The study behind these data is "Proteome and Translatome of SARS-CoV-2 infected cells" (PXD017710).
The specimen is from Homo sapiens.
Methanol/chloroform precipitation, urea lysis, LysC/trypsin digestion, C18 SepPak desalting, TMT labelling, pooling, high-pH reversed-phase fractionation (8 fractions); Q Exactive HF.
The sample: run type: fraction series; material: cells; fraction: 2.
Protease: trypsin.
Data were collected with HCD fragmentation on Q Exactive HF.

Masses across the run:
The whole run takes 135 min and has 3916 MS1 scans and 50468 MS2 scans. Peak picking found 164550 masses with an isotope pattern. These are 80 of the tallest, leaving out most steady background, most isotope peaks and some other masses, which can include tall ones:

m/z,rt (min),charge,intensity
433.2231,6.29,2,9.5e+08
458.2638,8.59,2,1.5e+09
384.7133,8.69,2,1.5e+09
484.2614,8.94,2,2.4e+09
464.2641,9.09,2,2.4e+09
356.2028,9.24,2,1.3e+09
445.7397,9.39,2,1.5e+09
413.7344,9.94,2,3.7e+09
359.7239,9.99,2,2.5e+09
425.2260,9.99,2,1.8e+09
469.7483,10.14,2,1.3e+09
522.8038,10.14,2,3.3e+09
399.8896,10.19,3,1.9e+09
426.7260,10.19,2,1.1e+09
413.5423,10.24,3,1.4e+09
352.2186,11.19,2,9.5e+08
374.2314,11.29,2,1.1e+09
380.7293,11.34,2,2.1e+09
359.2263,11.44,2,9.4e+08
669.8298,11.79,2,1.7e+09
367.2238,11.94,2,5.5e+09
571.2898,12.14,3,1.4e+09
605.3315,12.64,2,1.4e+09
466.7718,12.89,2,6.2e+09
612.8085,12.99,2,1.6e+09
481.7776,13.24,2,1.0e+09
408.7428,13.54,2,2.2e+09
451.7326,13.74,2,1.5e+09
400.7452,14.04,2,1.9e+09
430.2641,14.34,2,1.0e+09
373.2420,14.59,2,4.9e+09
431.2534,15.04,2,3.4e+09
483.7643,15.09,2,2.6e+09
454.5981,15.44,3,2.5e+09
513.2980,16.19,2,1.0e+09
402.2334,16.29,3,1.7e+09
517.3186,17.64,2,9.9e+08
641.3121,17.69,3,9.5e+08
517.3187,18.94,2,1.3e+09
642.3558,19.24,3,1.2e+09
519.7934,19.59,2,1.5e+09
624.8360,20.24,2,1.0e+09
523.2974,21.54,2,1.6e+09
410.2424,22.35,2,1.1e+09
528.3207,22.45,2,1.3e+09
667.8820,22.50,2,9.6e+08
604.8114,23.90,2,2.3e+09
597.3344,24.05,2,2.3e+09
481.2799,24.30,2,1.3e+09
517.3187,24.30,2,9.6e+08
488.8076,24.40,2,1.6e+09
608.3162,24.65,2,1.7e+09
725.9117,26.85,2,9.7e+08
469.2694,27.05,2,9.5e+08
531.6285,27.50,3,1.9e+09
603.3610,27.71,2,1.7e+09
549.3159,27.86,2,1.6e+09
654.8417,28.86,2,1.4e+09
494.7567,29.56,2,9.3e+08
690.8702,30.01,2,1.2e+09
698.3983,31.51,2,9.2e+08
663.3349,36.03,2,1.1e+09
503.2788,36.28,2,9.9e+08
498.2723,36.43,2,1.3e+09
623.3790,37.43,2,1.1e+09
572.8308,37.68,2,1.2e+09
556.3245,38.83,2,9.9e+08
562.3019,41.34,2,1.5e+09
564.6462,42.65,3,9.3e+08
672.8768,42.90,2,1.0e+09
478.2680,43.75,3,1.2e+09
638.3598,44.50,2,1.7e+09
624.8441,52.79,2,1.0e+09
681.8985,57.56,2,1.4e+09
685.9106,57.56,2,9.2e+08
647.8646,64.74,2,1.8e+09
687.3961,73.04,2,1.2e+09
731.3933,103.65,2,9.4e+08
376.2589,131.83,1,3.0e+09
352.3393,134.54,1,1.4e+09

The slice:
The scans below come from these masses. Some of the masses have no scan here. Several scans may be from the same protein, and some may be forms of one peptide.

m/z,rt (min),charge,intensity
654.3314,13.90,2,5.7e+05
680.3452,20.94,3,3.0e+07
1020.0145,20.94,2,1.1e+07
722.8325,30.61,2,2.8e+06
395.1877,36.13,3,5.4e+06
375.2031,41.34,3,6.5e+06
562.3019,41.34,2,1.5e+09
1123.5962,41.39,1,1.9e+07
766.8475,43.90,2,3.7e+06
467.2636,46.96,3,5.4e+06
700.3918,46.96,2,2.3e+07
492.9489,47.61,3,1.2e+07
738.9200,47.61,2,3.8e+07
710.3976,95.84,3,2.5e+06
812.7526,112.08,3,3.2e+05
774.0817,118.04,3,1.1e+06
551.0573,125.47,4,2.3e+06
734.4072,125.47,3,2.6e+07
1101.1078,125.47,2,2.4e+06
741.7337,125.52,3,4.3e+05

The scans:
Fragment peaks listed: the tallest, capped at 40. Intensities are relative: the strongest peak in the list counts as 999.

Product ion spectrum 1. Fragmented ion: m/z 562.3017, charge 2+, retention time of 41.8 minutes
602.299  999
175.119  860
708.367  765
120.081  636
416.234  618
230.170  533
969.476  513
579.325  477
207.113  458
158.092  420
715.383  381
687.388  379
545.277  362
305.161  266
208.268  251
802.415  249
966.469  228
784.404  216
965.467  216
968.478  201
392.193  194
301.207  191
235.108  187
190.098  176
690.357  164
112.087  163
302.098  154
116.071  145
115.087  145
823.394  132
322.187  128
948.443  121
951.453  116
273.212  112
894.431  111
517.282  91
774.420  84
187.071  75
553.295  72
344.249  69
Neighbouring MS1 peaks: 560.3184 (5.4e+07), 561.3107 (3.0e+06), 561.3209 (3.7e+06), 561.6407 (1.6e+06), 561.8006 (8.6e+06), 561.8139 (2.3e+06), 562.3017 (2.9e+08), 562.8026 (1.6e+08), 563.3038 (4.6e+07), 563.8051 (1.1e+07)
Annotation: 175.119: y1 +R, 322.187: y2 +F, 579.325: y5 +GIS, 708.367: y6 +E, 823.394: y7 +D, 301.207: b1 +[TMT6plex]-A, 416.234: b2 +D, 545.277: b3 +E, 602.299: b4 +G, 715.383: b5 +I, 802.415: b6 +S, 158.092: y1-NH3, 305.161: y2-NH3, 392.193: y3-NH3, 690.357: y6-H2O, 784.404: b6-H2O, 273.212: a1, 517.282: a3, 687.388: a5, 774.420: a6, 553.295: p-H2O++, 187.071: internal EG, 207.113: internal SF-CO, 235.108: internal SF, 302.098: internal DEG, 112.087: imm(R-NH3), 120.081: imm(F), 230.170: tag ion
Leading candidate: [TMT6plex]-ADEGISFR [99%]
Source protein: Peroxiredoxin-1 (PRDX1, Q06830)

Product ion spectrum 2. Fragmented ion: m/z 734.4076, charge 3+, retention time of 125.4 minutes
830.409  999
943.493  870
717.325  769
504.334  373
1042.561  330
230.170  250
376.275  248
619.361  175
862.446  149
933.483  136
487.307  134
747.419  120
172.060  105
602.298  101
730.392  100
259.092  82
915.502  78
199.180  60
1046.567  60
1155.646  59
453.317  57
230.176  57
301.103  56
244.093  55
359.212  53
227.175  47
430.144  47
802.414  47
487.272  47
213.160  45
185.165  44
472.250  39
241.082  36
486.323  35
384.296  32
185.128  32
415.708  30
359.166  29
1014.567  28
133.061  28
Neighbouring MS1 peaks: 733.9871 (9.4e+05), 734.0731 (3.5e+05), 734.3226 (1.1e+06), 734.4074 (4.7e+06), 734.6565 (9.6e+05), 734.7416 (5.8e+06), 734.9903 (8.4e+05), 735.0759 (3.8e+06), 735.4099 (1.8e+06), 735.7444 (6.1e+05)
Annotation: 376.275: y1 +K[TMT6plex], 504.334: y2 +Q, 619.361: y3 +D, 747.419: y4 +Q, 862.446: y5 +D, 933.483: y6 +A, 1046.567: y7 +L, 359.212: b1 +[TMT6plex]-E, 487.272: b2 +Q, 602.298: b3 +D, 717.325: b4 +D, 830.409: b5 +L, 943.493: b6 +L, 1042.561: b7 +V, 1155.646: b8 +L, 486.323: y2-H2O, 487.307: y2-NH3, 730.392: y4-NH3, 802.414: a5, 915.502: a6, 1014.567: a7, 185.128: internal LA, 185.165: internal LV-CO, 199.180: internal LL-CO, 213.160: internal LV, 227.175: internal LL, 244.093: internal QD, 230.170: tag ion
Leading candidate: [TMT6plex]-EQDDLLVLLADQDQK[TMT6plex] [99%]
Source protein: General vesicular transport factor p115 (USO1, O60763)

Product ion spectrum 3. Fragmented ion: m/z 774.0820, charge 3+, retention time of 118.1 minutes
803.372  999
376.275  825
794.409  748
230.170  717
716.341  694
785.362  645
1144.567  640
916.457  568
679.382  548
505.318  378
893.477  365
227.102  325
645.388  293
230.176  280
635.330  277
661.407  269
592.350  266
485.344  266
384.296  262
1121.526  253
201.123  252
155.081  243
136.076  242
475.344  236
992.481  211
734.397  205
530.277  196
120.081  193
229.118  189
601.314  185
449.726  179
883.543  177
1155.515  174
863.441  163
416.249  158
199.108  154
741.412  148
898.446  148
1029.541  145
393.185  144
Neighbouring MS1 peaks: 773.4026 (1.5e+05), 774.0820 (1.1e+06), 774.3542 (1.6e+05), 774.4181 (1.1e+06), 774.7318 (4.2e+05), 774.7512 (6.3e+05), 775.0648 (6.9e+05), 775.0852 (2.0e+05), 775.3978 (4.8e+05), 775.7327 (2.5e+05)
Annotation: 376.275: y1 +K[TMT6plex], 505.318: y2 +E, 592.350: y3 +S, 679.382: y4 +S, 794.409: y5 +D, 893.477: y6 +V, 530.277: b3 +[TMT6plex]-ENG, 601.314: b4 +A, 716.341: b5 +D, 803.372: b6 +S, 916.457: b7 +I, 1029.541: b8 +L, 1144.567: b9 +D, 785.362: b6-H2O, 898.446: b7-H2O, 201.123: internal SI, 229.118: internal LD, 230.170: tag ion
Leading candidate: [TMT6plex]-ENGADSILDLGLVDSSEK[TMT6plex] [99%]
Source protein: E3 ubiquitin-protein ligase UBR5 (UBR5, O95071)

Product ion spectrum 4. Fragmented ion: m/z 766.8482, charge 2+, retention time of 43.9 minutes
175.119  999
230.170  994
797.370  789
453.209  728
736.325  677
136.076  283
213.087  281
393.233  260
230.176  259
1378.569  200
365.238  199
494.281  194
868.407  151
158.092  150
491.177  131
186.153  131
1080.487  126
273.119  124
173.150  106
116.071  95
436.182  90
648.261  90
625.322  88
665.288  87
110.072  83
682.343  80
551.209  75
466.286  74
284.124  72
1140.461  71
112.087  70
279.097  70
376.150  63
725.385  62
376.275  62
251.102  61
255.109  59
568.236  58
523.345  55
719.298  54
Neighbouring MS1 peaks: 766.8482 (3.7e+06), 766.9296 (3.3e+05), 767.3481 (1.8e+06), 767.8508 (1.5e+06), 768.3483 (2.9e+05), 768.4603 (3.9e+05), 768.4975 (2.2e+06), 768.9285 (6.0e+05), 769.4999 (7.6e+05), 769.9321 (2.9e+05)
Annotation: 175.119: y1 +R, 453.209: y3 +YD, 568.236: y4 +D, 665.288: y5 +P, 736.325: y6 +A, 1140.461: y10, 393.233: b1 +[TMT6plex]-Y, 494.281: b2 +T, 625.322: b3 +M, 682.343: b4 +G, 797.370: b5 +D, 868.407: b6 +A, 1080.487: b8 +PD, 158.092: y1-NH3, 273.119: y2-NH3, 436.182: y3-NH3, 551.209: y4-NH3, 648.261: y5-NH3, 719.298: y6-NH3, 365.238: a1, 466.286: a2, 213.087: internal PD, 251.102: internal DY-CO, 279.097: internal DY, 284.124: internal DAP, 376.150: internal PDY, 491.177: internal PDYD, 112.087: imm(R-NH3), 136.076: imm(Y), 230.170: tag ion
Leading candidate: [TMT6plex]-YTMGDAPDYDR [99%]
Source protein: Glutathione S-transferase Mu 4 (GSTM4, Q03013) (or a close relative)

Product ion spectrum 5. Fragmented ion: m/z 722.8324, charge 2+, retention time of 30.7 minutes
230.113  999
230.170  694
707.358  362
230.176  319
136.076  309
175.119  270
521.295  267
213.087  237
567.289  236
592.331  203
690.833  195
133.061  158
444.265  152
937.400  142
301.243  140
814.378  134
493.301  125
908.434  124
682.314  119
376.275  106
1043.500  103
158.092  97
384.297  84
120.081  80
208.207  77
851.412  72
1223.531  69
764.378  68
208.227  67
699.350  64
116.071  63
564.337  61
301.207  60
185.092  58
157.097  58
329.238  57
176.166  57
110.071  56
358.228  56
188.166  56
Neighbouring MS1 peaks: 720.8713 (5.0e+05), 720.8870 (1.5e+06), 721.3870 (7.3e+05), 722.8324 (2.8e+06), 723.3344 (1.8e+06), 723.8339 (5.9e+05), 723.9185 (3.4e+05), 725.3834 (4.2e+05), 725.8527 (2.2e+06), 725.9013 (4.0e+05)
Annotation: 175.119: y1 +R, 567.289: y5, 682.314: y6 +D, 329.238: b1 +[TMT6plex]-V, 444.265: b2 +D, 158.092: y1-NH3, 937.400: y9-CH4SO, 699.350: b5-CH4SO, 814.378: b6-CH4SO, 301.243: a1, 690.833: p-CH4SO++, 120.081: imm(F), 230.170: tag ion
Leading candidate: [TMT6plex]-VDGM[Oxidation]DDASSFR [99%]
Source protein: Unconventional myosin-Ia (MYO1A, Q9UBC5)

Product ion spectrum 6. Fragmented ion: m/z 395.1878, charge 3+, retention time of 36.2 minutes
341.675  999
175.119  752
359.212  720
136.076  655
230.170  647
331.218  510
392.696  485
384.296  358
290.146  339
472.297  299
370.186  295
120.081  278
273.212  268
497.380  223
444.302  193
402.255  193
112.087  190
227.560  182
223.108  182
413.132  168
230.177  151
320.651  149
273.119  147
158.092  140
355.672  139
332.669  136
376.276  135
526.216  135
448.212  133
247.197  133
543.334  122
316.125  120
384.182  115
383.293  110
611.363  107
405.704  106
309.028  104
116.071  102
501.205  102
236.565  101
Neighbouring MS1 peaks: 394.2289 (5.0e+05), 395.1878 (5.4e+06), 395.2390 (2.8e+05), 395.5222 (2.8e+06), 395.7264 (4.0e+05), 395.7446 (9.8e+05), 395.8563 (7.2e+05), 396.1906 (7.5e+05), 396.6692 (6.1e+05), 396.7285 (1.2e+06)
Annotation: -
Leading candidate: no reliable match

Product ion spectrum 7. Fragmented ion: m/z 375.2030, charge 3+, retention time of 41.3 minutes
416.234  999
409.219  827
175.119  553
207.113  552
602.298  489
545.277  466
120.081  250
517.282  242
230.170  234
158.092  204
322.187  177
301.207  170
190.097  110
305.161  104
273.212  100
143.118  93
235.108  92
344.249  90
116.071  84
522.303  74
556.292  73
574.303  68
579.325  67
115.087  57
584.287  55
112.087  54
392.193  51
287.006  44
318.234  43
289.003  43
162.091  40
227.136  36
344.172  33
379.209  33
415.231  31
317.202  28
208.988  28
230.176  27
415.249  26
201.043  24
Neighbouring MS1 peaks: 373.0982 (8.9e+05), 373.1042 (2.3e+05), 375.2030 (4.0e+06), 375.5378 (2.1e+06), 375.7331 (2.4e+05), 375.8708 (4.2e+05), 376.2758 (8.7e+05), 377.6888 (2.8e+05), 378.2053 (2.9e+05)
Same neutral mass as scan 1, at another charge. The peaks in common include scan 1's b1, b2, b3, b4, y1, y2 and y5.
Annotation: 175.119: y1 +R, 322.187: y2 +F, 409.219: y3 +S, 522.303: y4 +I, 579.325: y5 +G, 301.207: b1 +[TMT6plex]-A, 416.234: b2 +D, 545.277: b3 +E, 602.298: b4 +G, 158.092: y1-NH3, 305.161: y2-NH3, 392.193: y3-NH3, 584.287: b4-H2O, 273.212: a1, 517.282: a3, 574.303: a4, 207.113: internal SF-CO, 235.108: internal SF, 112.087: imm(R-NH3), 120.081: imm(F), 230.170: tag ion
Leading candidate: [TMT6plex]-ADEGISFR [99%]
Source protein: Peroxiredoxin-1 (PRDX1, Q06830)

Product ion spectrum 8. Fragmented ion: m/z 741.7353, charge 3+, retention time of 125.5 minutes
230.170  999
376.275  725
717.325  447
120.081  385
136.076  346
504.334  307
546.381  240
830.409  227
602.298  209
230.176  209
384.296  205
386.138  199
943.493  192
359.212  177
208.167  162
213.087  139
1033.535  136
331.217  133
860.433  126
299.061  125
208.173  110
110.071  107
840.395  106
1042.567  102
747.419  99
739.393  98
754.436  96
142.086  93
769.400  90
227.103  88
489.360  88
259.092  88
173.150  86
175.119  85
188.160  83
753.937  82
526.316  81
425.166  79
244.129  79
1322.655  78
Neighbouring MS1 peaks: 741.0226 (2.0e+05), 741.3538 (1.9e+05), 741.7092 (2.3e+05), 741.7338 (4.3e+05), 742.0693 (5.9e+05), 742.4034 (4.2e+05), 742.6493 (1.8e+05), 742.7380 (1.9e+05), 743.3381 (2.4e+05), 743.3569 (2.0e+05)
Relative to scan 2, this peptide measures about 21.98 Da heavier. The peaks in common include scan 2's b3, b4, b5, b6, b7, y1, y2 and y4.
Annotation: 376.275: y1 +K[TMT6plex], 504.334: y2 +Q, 747.419: y4 +QD, 753.937: y11++, 359.212: b1 +[TMT6plex]-E, 602.298: b3 +QD, 717.325: b4 +D, 830.409: b5 +L, 943.493: b6 +L, 1042.567: b7 +V, 331.217: a1, 230.170: tag ion, 754.436: y11++ M+1
Leading candidate: [TMT6plex]-EQDDLLVLLADQDQK[TMT6plex] + a sodium ion in place of a proton (+21.982 Da) (site open) [90%]
Source protein: General vesicular transport factor p115 (USO1, O60763)

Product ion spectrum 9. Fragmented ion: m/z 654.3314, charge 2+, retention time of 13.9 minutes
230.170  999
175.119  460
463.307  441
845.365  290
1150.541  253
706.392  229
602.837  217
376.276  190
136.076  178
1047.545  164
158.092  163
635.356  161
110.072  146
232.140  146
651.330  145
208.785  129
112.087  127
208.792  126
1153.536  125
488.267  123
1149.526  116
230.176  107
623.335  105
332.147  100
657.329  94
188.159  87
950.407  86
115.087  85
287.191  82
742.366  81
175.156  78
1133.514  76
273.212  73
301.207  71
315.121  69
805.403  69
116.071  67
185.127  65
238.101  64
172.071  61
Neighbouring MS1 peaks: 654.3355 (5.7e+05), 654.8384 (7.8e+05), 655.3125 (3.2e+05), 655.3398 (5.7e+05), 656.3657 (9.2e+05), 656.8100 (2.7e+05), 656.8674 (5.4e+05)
Annotation: 175.119: y1 +R, 232.140: y2 +G, 657.329: y7, 287.191: b1 +[TMT6plex]-G, 488.267: b3 +NS, 651.330: b4 +Y, 805.403: b6 +PG, 158.092: y1-NH3, 623.335: a4, 112.087: imm(R-NH3), 136.076: imm(Y), 230.170: tag ion
Leading candidate: [TMT6plex]-GNSYPGAAEGR [99%]
Source protein: Zinc finger protein 629 (ZNF629, Q9UEG4)

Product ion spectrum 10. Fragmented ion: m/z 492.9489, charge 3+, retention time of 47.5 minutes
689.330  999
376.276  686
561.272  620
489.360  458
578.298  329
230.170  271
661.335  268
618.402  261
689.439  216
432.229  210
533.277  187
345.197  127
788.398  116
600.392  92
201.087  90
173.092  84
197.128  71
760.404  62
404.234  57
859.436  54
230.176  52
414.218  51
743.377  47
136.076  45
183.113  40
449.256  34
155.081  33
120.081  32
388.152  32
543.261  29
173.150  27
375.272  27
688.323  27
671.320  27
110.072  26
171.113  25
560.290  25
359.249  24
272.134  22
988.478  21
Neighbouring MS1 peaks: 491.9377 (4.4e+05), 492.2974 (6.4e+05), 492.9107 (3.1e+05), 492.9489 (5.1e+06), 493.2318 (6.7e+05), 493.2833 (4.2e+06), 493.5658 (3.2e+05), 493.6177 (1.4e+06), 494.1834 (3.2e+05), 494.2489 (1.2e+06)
Annotation: 376.276: y1 +K[TMT6plex], 489.360: y2 +L, 618.402: y3 +E, 689.439: y4 +A, 345.197: b1 +[TMT6plex]-D, 432.229: b2 +S, 561.272: b3 +E, 689.330: b4 +Q, 788.398: b5 +V, 859.436: b6 +A, 988.478: b7 +E, 359.249: y1-NH3, 600.392: y3-H2O, 414.218: b2-H2O, 543.261: b3-H2O, 671.320: b4-H2O, 404.234: a2, 533.277: a3, 661.335: a4, 760.404: a5, 171.113: internal VA, 173.092: internal AE-CO, 201.087: internal AE, 230.170: tag ion
Leading candidate: [TMT6plex]-DSEQVAELK[TMT6plex] [99%]
Source protein: General vesicular transport factor p115 (USO1, O60763)

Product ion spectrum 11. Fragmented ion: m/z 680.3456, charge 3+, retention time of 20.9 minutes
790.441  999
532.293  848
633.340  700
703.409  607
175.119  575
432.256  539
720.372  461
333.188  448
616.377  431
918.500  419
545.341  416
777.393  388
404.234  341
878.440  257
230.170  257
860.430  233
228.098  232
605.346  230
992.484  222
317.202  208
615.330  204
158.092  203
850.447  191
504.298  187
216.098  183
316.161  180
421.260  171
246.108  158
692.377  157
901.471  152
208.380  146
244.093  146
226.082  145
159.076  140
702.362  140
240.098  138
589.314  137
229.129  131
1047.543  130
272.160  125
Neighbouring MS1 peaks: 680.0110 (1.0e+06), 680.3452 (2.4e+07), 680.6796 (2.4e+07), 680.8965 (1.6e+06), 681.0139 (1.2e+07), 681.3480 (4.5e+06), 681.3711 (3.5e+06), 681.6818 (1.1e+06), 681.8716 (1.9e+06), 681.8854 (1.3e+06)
Annotation: 175.119: y1 +R, 333.188: y3 +SA, 432.256: y4 +V, 545.341: y5 +I, 616.377: y6 +A, 703.409: y7 +S, 790.441: y8 +S, 918.500: y9 +Q, 1047.543: y10 +E, 317.202: b1 +[TMT6plex]-S, 404.234: b2 +S, 532.293: b3 +Q, 633.340: b4 +T, 720.372: b5 +S, 777.393: b6 +G, 878.440: b7 +T, 992.484: b8 +N, 158.092: y1-NH3, 229.129: y2-NH3, 316.161: y3-NH3, 901.471: y9-NH3, 615.330: b4-H2O, 702.362: b5-H2O, 860.430: b7-H2O, 504.298: a3, 605.346: a4, 692.377: a5, 850.447: a7, 159.076: internal GT, 216.098: internal SQ, 226.082: internal NE-H2O, 228.098: internal TSG-H2O, 244.093: internal NE, 246.108: internal TSG, 272.160: internal SAI, 230.170: tag ion
Leading candidate: [TMT6plex]-SSQTSGTNEQSSAIVSAR [99%]
Source protein: General vesicular transport factor p115 (USO1, O60763)

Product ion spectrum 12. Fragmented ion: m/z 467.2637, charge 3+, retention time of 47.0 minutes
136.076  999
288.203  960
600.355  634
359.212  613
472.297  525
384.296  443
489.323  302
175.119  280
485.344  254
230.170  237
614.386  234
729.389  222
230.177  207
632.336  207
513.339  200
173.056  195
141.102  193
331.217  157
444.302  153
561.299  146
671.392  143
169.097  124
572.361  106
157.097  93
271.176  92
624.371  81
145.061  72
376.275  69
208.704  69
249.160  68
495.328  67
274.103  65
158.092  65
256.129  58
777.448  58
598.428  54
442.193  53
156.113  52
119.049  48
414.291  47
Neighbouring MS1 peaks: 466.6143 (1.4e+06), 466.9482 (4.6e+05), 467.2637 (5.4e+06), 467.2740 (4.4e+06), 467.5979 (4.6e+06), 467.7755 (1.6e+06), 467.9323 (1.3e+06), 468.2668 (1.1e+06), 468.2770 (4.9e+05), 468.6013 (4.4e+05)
Annotation: 175.119: y1 +R, 288.203: y2 +I, 561.299: y5 +SAD, 632.336: y6 +A, 729.389: y7 +P, 359.212: b1 +[TMT6plex]-E, 472.297: b2 +I, 600.355: b3 +Q, 671.392: b4 +A, 158.092: y1-NH3, 271.176: y2-NH3, 331.217: a1, 444.302: a2, 572.361: a3, 141.102: internal AP-CO, 169.097: internal AP, 256.129: internal PAS, 274.103: internal SAD, 442.193: internal PASAD, 230.170: tag ion
Leading candidate: [TMT6plex]-EIQAPASADIR [99%]
Source protein: U3 small nucleolar RNA-interacting protein 2 (RRP9, O43818)

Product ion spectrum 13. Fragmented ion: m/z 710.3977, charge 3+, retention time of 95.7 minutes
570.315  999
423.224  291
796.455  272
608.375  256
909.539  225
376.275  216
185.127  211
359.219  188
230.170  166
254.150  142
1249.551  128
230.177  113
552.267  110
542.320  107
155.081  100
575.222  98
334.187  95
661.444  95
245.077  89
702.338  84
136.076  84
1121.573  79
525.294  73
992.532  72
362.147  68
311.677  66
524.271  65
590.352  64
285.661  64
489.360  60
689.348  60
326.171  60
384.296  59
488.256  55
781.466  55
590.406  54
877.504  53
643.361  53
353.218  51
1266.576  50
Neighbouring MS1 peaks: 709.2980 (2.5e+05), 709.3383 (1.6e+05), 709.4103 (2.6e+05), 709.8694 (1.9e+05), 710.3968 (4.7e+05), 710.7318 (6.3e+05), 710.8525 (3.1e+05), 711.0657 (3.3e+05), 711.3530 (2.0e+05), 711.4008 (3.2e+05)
Annotation: -
Leading candidate: unidentified

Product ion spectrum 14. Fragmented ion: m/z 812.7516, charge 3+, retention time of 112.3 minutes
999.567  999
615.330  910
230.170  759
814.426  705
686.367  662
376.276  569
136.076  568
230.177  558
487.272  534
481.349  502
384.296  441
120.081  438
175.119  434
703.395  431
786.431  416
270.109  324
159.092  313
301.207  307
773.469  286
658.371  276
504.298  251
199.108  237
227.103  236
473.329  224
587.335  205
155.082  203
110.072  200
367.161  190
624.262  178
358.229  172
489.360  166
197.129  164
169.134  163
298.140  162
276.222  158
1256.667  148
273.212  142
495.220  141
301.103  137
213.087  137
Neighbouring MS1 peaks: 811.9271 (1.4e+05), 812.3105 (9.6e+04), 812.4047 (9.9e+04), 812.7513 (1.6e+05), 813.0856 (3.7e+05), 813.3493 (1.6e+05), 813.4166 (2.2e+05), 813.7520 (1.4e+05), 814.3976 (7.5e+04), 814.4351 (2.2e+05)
Annotation: 175.119: y1 +R, 773.469: y7, 999.567: y9 +PE, 1256.667: y11 +QE, 301.207: b1 +[TMT6plex]-A, 358.229: b2 +G, 487.272: b3 +E, 615.330: b4 +Q, 686.367: b5 +A, 814.426: b6 +Q, 273.212: a1, 587.335: a4, 658.371: a5, 786.431: a6, 270.109: internal PGD, 298.140: internal PEA, 367.161: internal PPGD, 495.220: internal PPGDQ, 624.262: internal PPGDQE, 230.170: tag ion
Leading candidate: [TMT6plex]-AGEQAQPPGDQEPEAVLAMLR [99%]
Source protein: Integrator complex assembly factor BRAT1 (BRAT1, Q6PJG6)

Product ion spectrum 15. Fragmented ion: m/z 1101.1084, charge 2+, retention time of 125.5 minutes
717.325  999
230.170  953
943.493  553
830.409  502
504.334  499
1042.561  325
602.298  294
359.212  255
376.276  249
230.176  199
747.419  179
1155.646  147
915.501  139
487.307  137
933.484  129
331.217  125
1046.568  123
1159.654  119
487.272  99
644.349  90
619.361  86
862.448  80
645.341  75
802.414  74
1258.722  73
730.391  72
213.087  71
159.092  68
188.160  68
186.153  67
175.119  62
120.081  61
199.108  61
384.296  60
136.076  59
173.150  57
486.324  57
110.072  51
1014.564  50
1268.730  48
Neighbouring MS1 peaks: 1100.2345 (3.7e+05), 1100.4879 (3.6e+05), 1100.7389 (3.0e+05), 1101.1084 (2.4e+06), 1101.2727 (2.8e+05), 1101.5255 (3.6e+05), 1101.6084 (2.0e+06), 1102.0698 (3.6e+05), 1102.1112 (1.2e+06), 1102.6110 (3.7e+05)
The same neutral mass as scan 2, in a different charge state and at about the same time. Shared peaks include scan 2's b8, y1, y2, y3, y4, y5, y6 and y7.
Annotation: 376.276: y1 +K[TMT6plex], 504.334: y2 +Q, 619.361: y3 +D, 747.419: y4 +Q, 862.448: y5 +D, 933.484: y6 +A, 1046.568: y7 +L, 1159.654: y8 +L, 1258.722: y9 +V, 359.212: b1 +[TMT6plex]-E, 487.272: b2 +Q, 602.298: b3 +D, 717.325: b4 +D, 830.409: b5 +L, 943.493: b6 +L, 1042.561: b7 +V, 1155.646: b8 +L, 1268.730: b9 +L, 486.324: y2-H2O, 487.307: y2-NH3, 730.391: y4-NH3, 331.217: a1, 802.414: a5, 915.501: a6, 1014.564: a7, 230.170: tag ion
Leading candidate: [TMT6plex]-EQDDLLVLLADQDQK[TMT6plex] [99%]
Source protein: General vesicular transport factor p115 (USO1, O60763)

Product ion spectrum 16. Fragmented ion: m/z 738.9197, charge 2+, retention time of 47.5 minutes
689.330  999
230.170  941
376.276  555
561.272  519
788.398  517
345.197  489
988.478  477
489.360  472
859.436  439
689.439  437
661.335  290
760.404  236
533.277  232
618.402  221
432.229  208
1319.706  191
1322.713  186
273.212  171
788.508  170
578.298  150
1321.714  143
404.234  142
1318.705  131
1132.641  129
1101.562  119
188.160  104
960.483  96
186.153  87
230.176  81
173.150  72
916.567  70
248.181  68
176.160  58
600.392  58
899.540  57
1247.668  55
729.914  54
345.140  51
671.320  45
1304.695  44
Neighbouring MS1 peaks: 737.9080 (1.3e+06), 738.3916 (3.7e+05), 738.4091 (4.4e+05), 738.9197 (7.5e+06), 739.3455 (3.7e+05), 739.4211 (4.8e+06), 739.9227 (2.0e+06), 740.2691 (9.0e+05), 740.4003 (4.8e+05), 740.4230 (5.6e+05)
The same neutral mass as scan 10, at another charge and at about the same time. Shared peaks include that scan's b4, b5, b6, b7, y1, y2, y3 and y4.
Annotation: 376.276: y1 +K[TMT6plex], 489.360: y2 +L, 618.402: y3 +E, 689.439: y4 +A, 788.508: y5 +V, 916.567: y6 +Q, 1132.641: y8 +SE, 345.197: b1 +[TMT6plex]-D, 432.229: b2 +S, 561.272: b3 +E, 689.330: b4 +Q, 788.398: b5 +V, 859.436: b6 +A, 988.478: b7 +E, 1101.562: b8 +L, 600.392: y3-H2O, 899.540: y6-NH3, 671.320: b4-H2O, 404.234: a2, 533.277: a3, 661.335: a4, 760.404: a5, 960.483: a7, 729.914: p-H2O++, 345.140: internal SEQ, 230.170: tag ion
Leading candidate: [TMT6plex]-DSEQVAELK[TMT6plex] [99%]
Source protein: General vesicular transport factor p115 (USO1, O60763)

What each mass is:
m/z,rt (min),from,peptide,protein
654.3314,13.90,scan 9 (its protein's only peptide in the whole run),[TMT6plex]-GNSYPGAAEGR,ZNF629 (rests on one peptide)
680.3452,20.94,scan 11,[TMT6plex]-SSQTSGTNEQSSAIVSAR,USO1
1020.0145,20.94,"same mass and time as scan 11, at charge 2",[TMT6plex]-SSQTSGTNEQSSAIVSAR,USO1
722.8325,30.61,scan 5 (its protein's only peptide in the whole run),[TMT6plex]-VDGM[Oxidation]DDASSFR,MYO1A (rests on one peptide)
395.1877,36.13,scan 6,no label,-
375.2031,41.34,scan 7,[TMT6plex]-ADEGISFR,PRDX1
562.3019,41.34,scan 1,[TMT6plex]-ADEGISFR,PRDX1
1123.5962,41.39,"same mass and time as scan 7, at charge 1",[TMT6plex]-ADEGISFR,PRDX1
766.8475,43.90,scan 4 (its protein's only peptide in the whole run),[TMT6plex]-YTMGDAPDYDR,GSTM4 (or a close relative) (rests on one peptide)
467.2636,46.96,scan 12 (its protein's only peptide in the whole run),[TMT6plex]-EIQAPASADIR,RRP9 (rests on one peptide)
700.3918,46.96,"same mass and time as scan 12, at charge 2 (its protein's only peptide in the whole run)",[TMT6plex]-EIQAPASADIR,RRP9 (rests on one peptide)
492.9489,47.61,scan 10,[TMT6plex]-DSEQVAELK[TMT6plex],USO1
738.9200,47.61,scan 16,[TMT6plex]-DSEQVAELK[TMT6plex],USO1
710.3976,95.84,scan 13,no label,-
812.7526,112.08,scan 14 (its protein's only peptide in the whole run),[TMT6plex]-AGEQAQPPGDQEPEAVLAMLR,BRAT1 (rests on one peptide)
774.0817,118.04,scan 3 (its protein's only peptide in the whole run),[TMT6plex]-ENGADSILDLGLVDSSEK[TMT6plex],UBR5 (rests on one peptide)
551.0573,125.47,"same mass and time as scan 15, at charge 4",[TMT6plex]-EQDDLLVLLADQDQK[TMT6plex],USO1
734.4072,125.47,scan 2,[TMT6plex]-EQDDLLVLLADQDQK[TMT6plex],USO1
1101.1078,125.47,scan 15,[TMT6plex]-EQDDLLVLLADQDQK[TMT6plex],USO1
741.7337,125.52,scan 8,[TMT6plex]-EQDDLLVLLADQDQK[TMT6plex] with a sodium ion in place of a proton (+21.982 Da); the site is not settled,USO1

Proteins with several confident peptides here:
- Scans 2, 8, 10, 11, 15 and 16: 3 peptides of General vesicular transport factor p115 (USO1, O60763). These scans cover residues 765-791 and 905-919 of its 962 residues.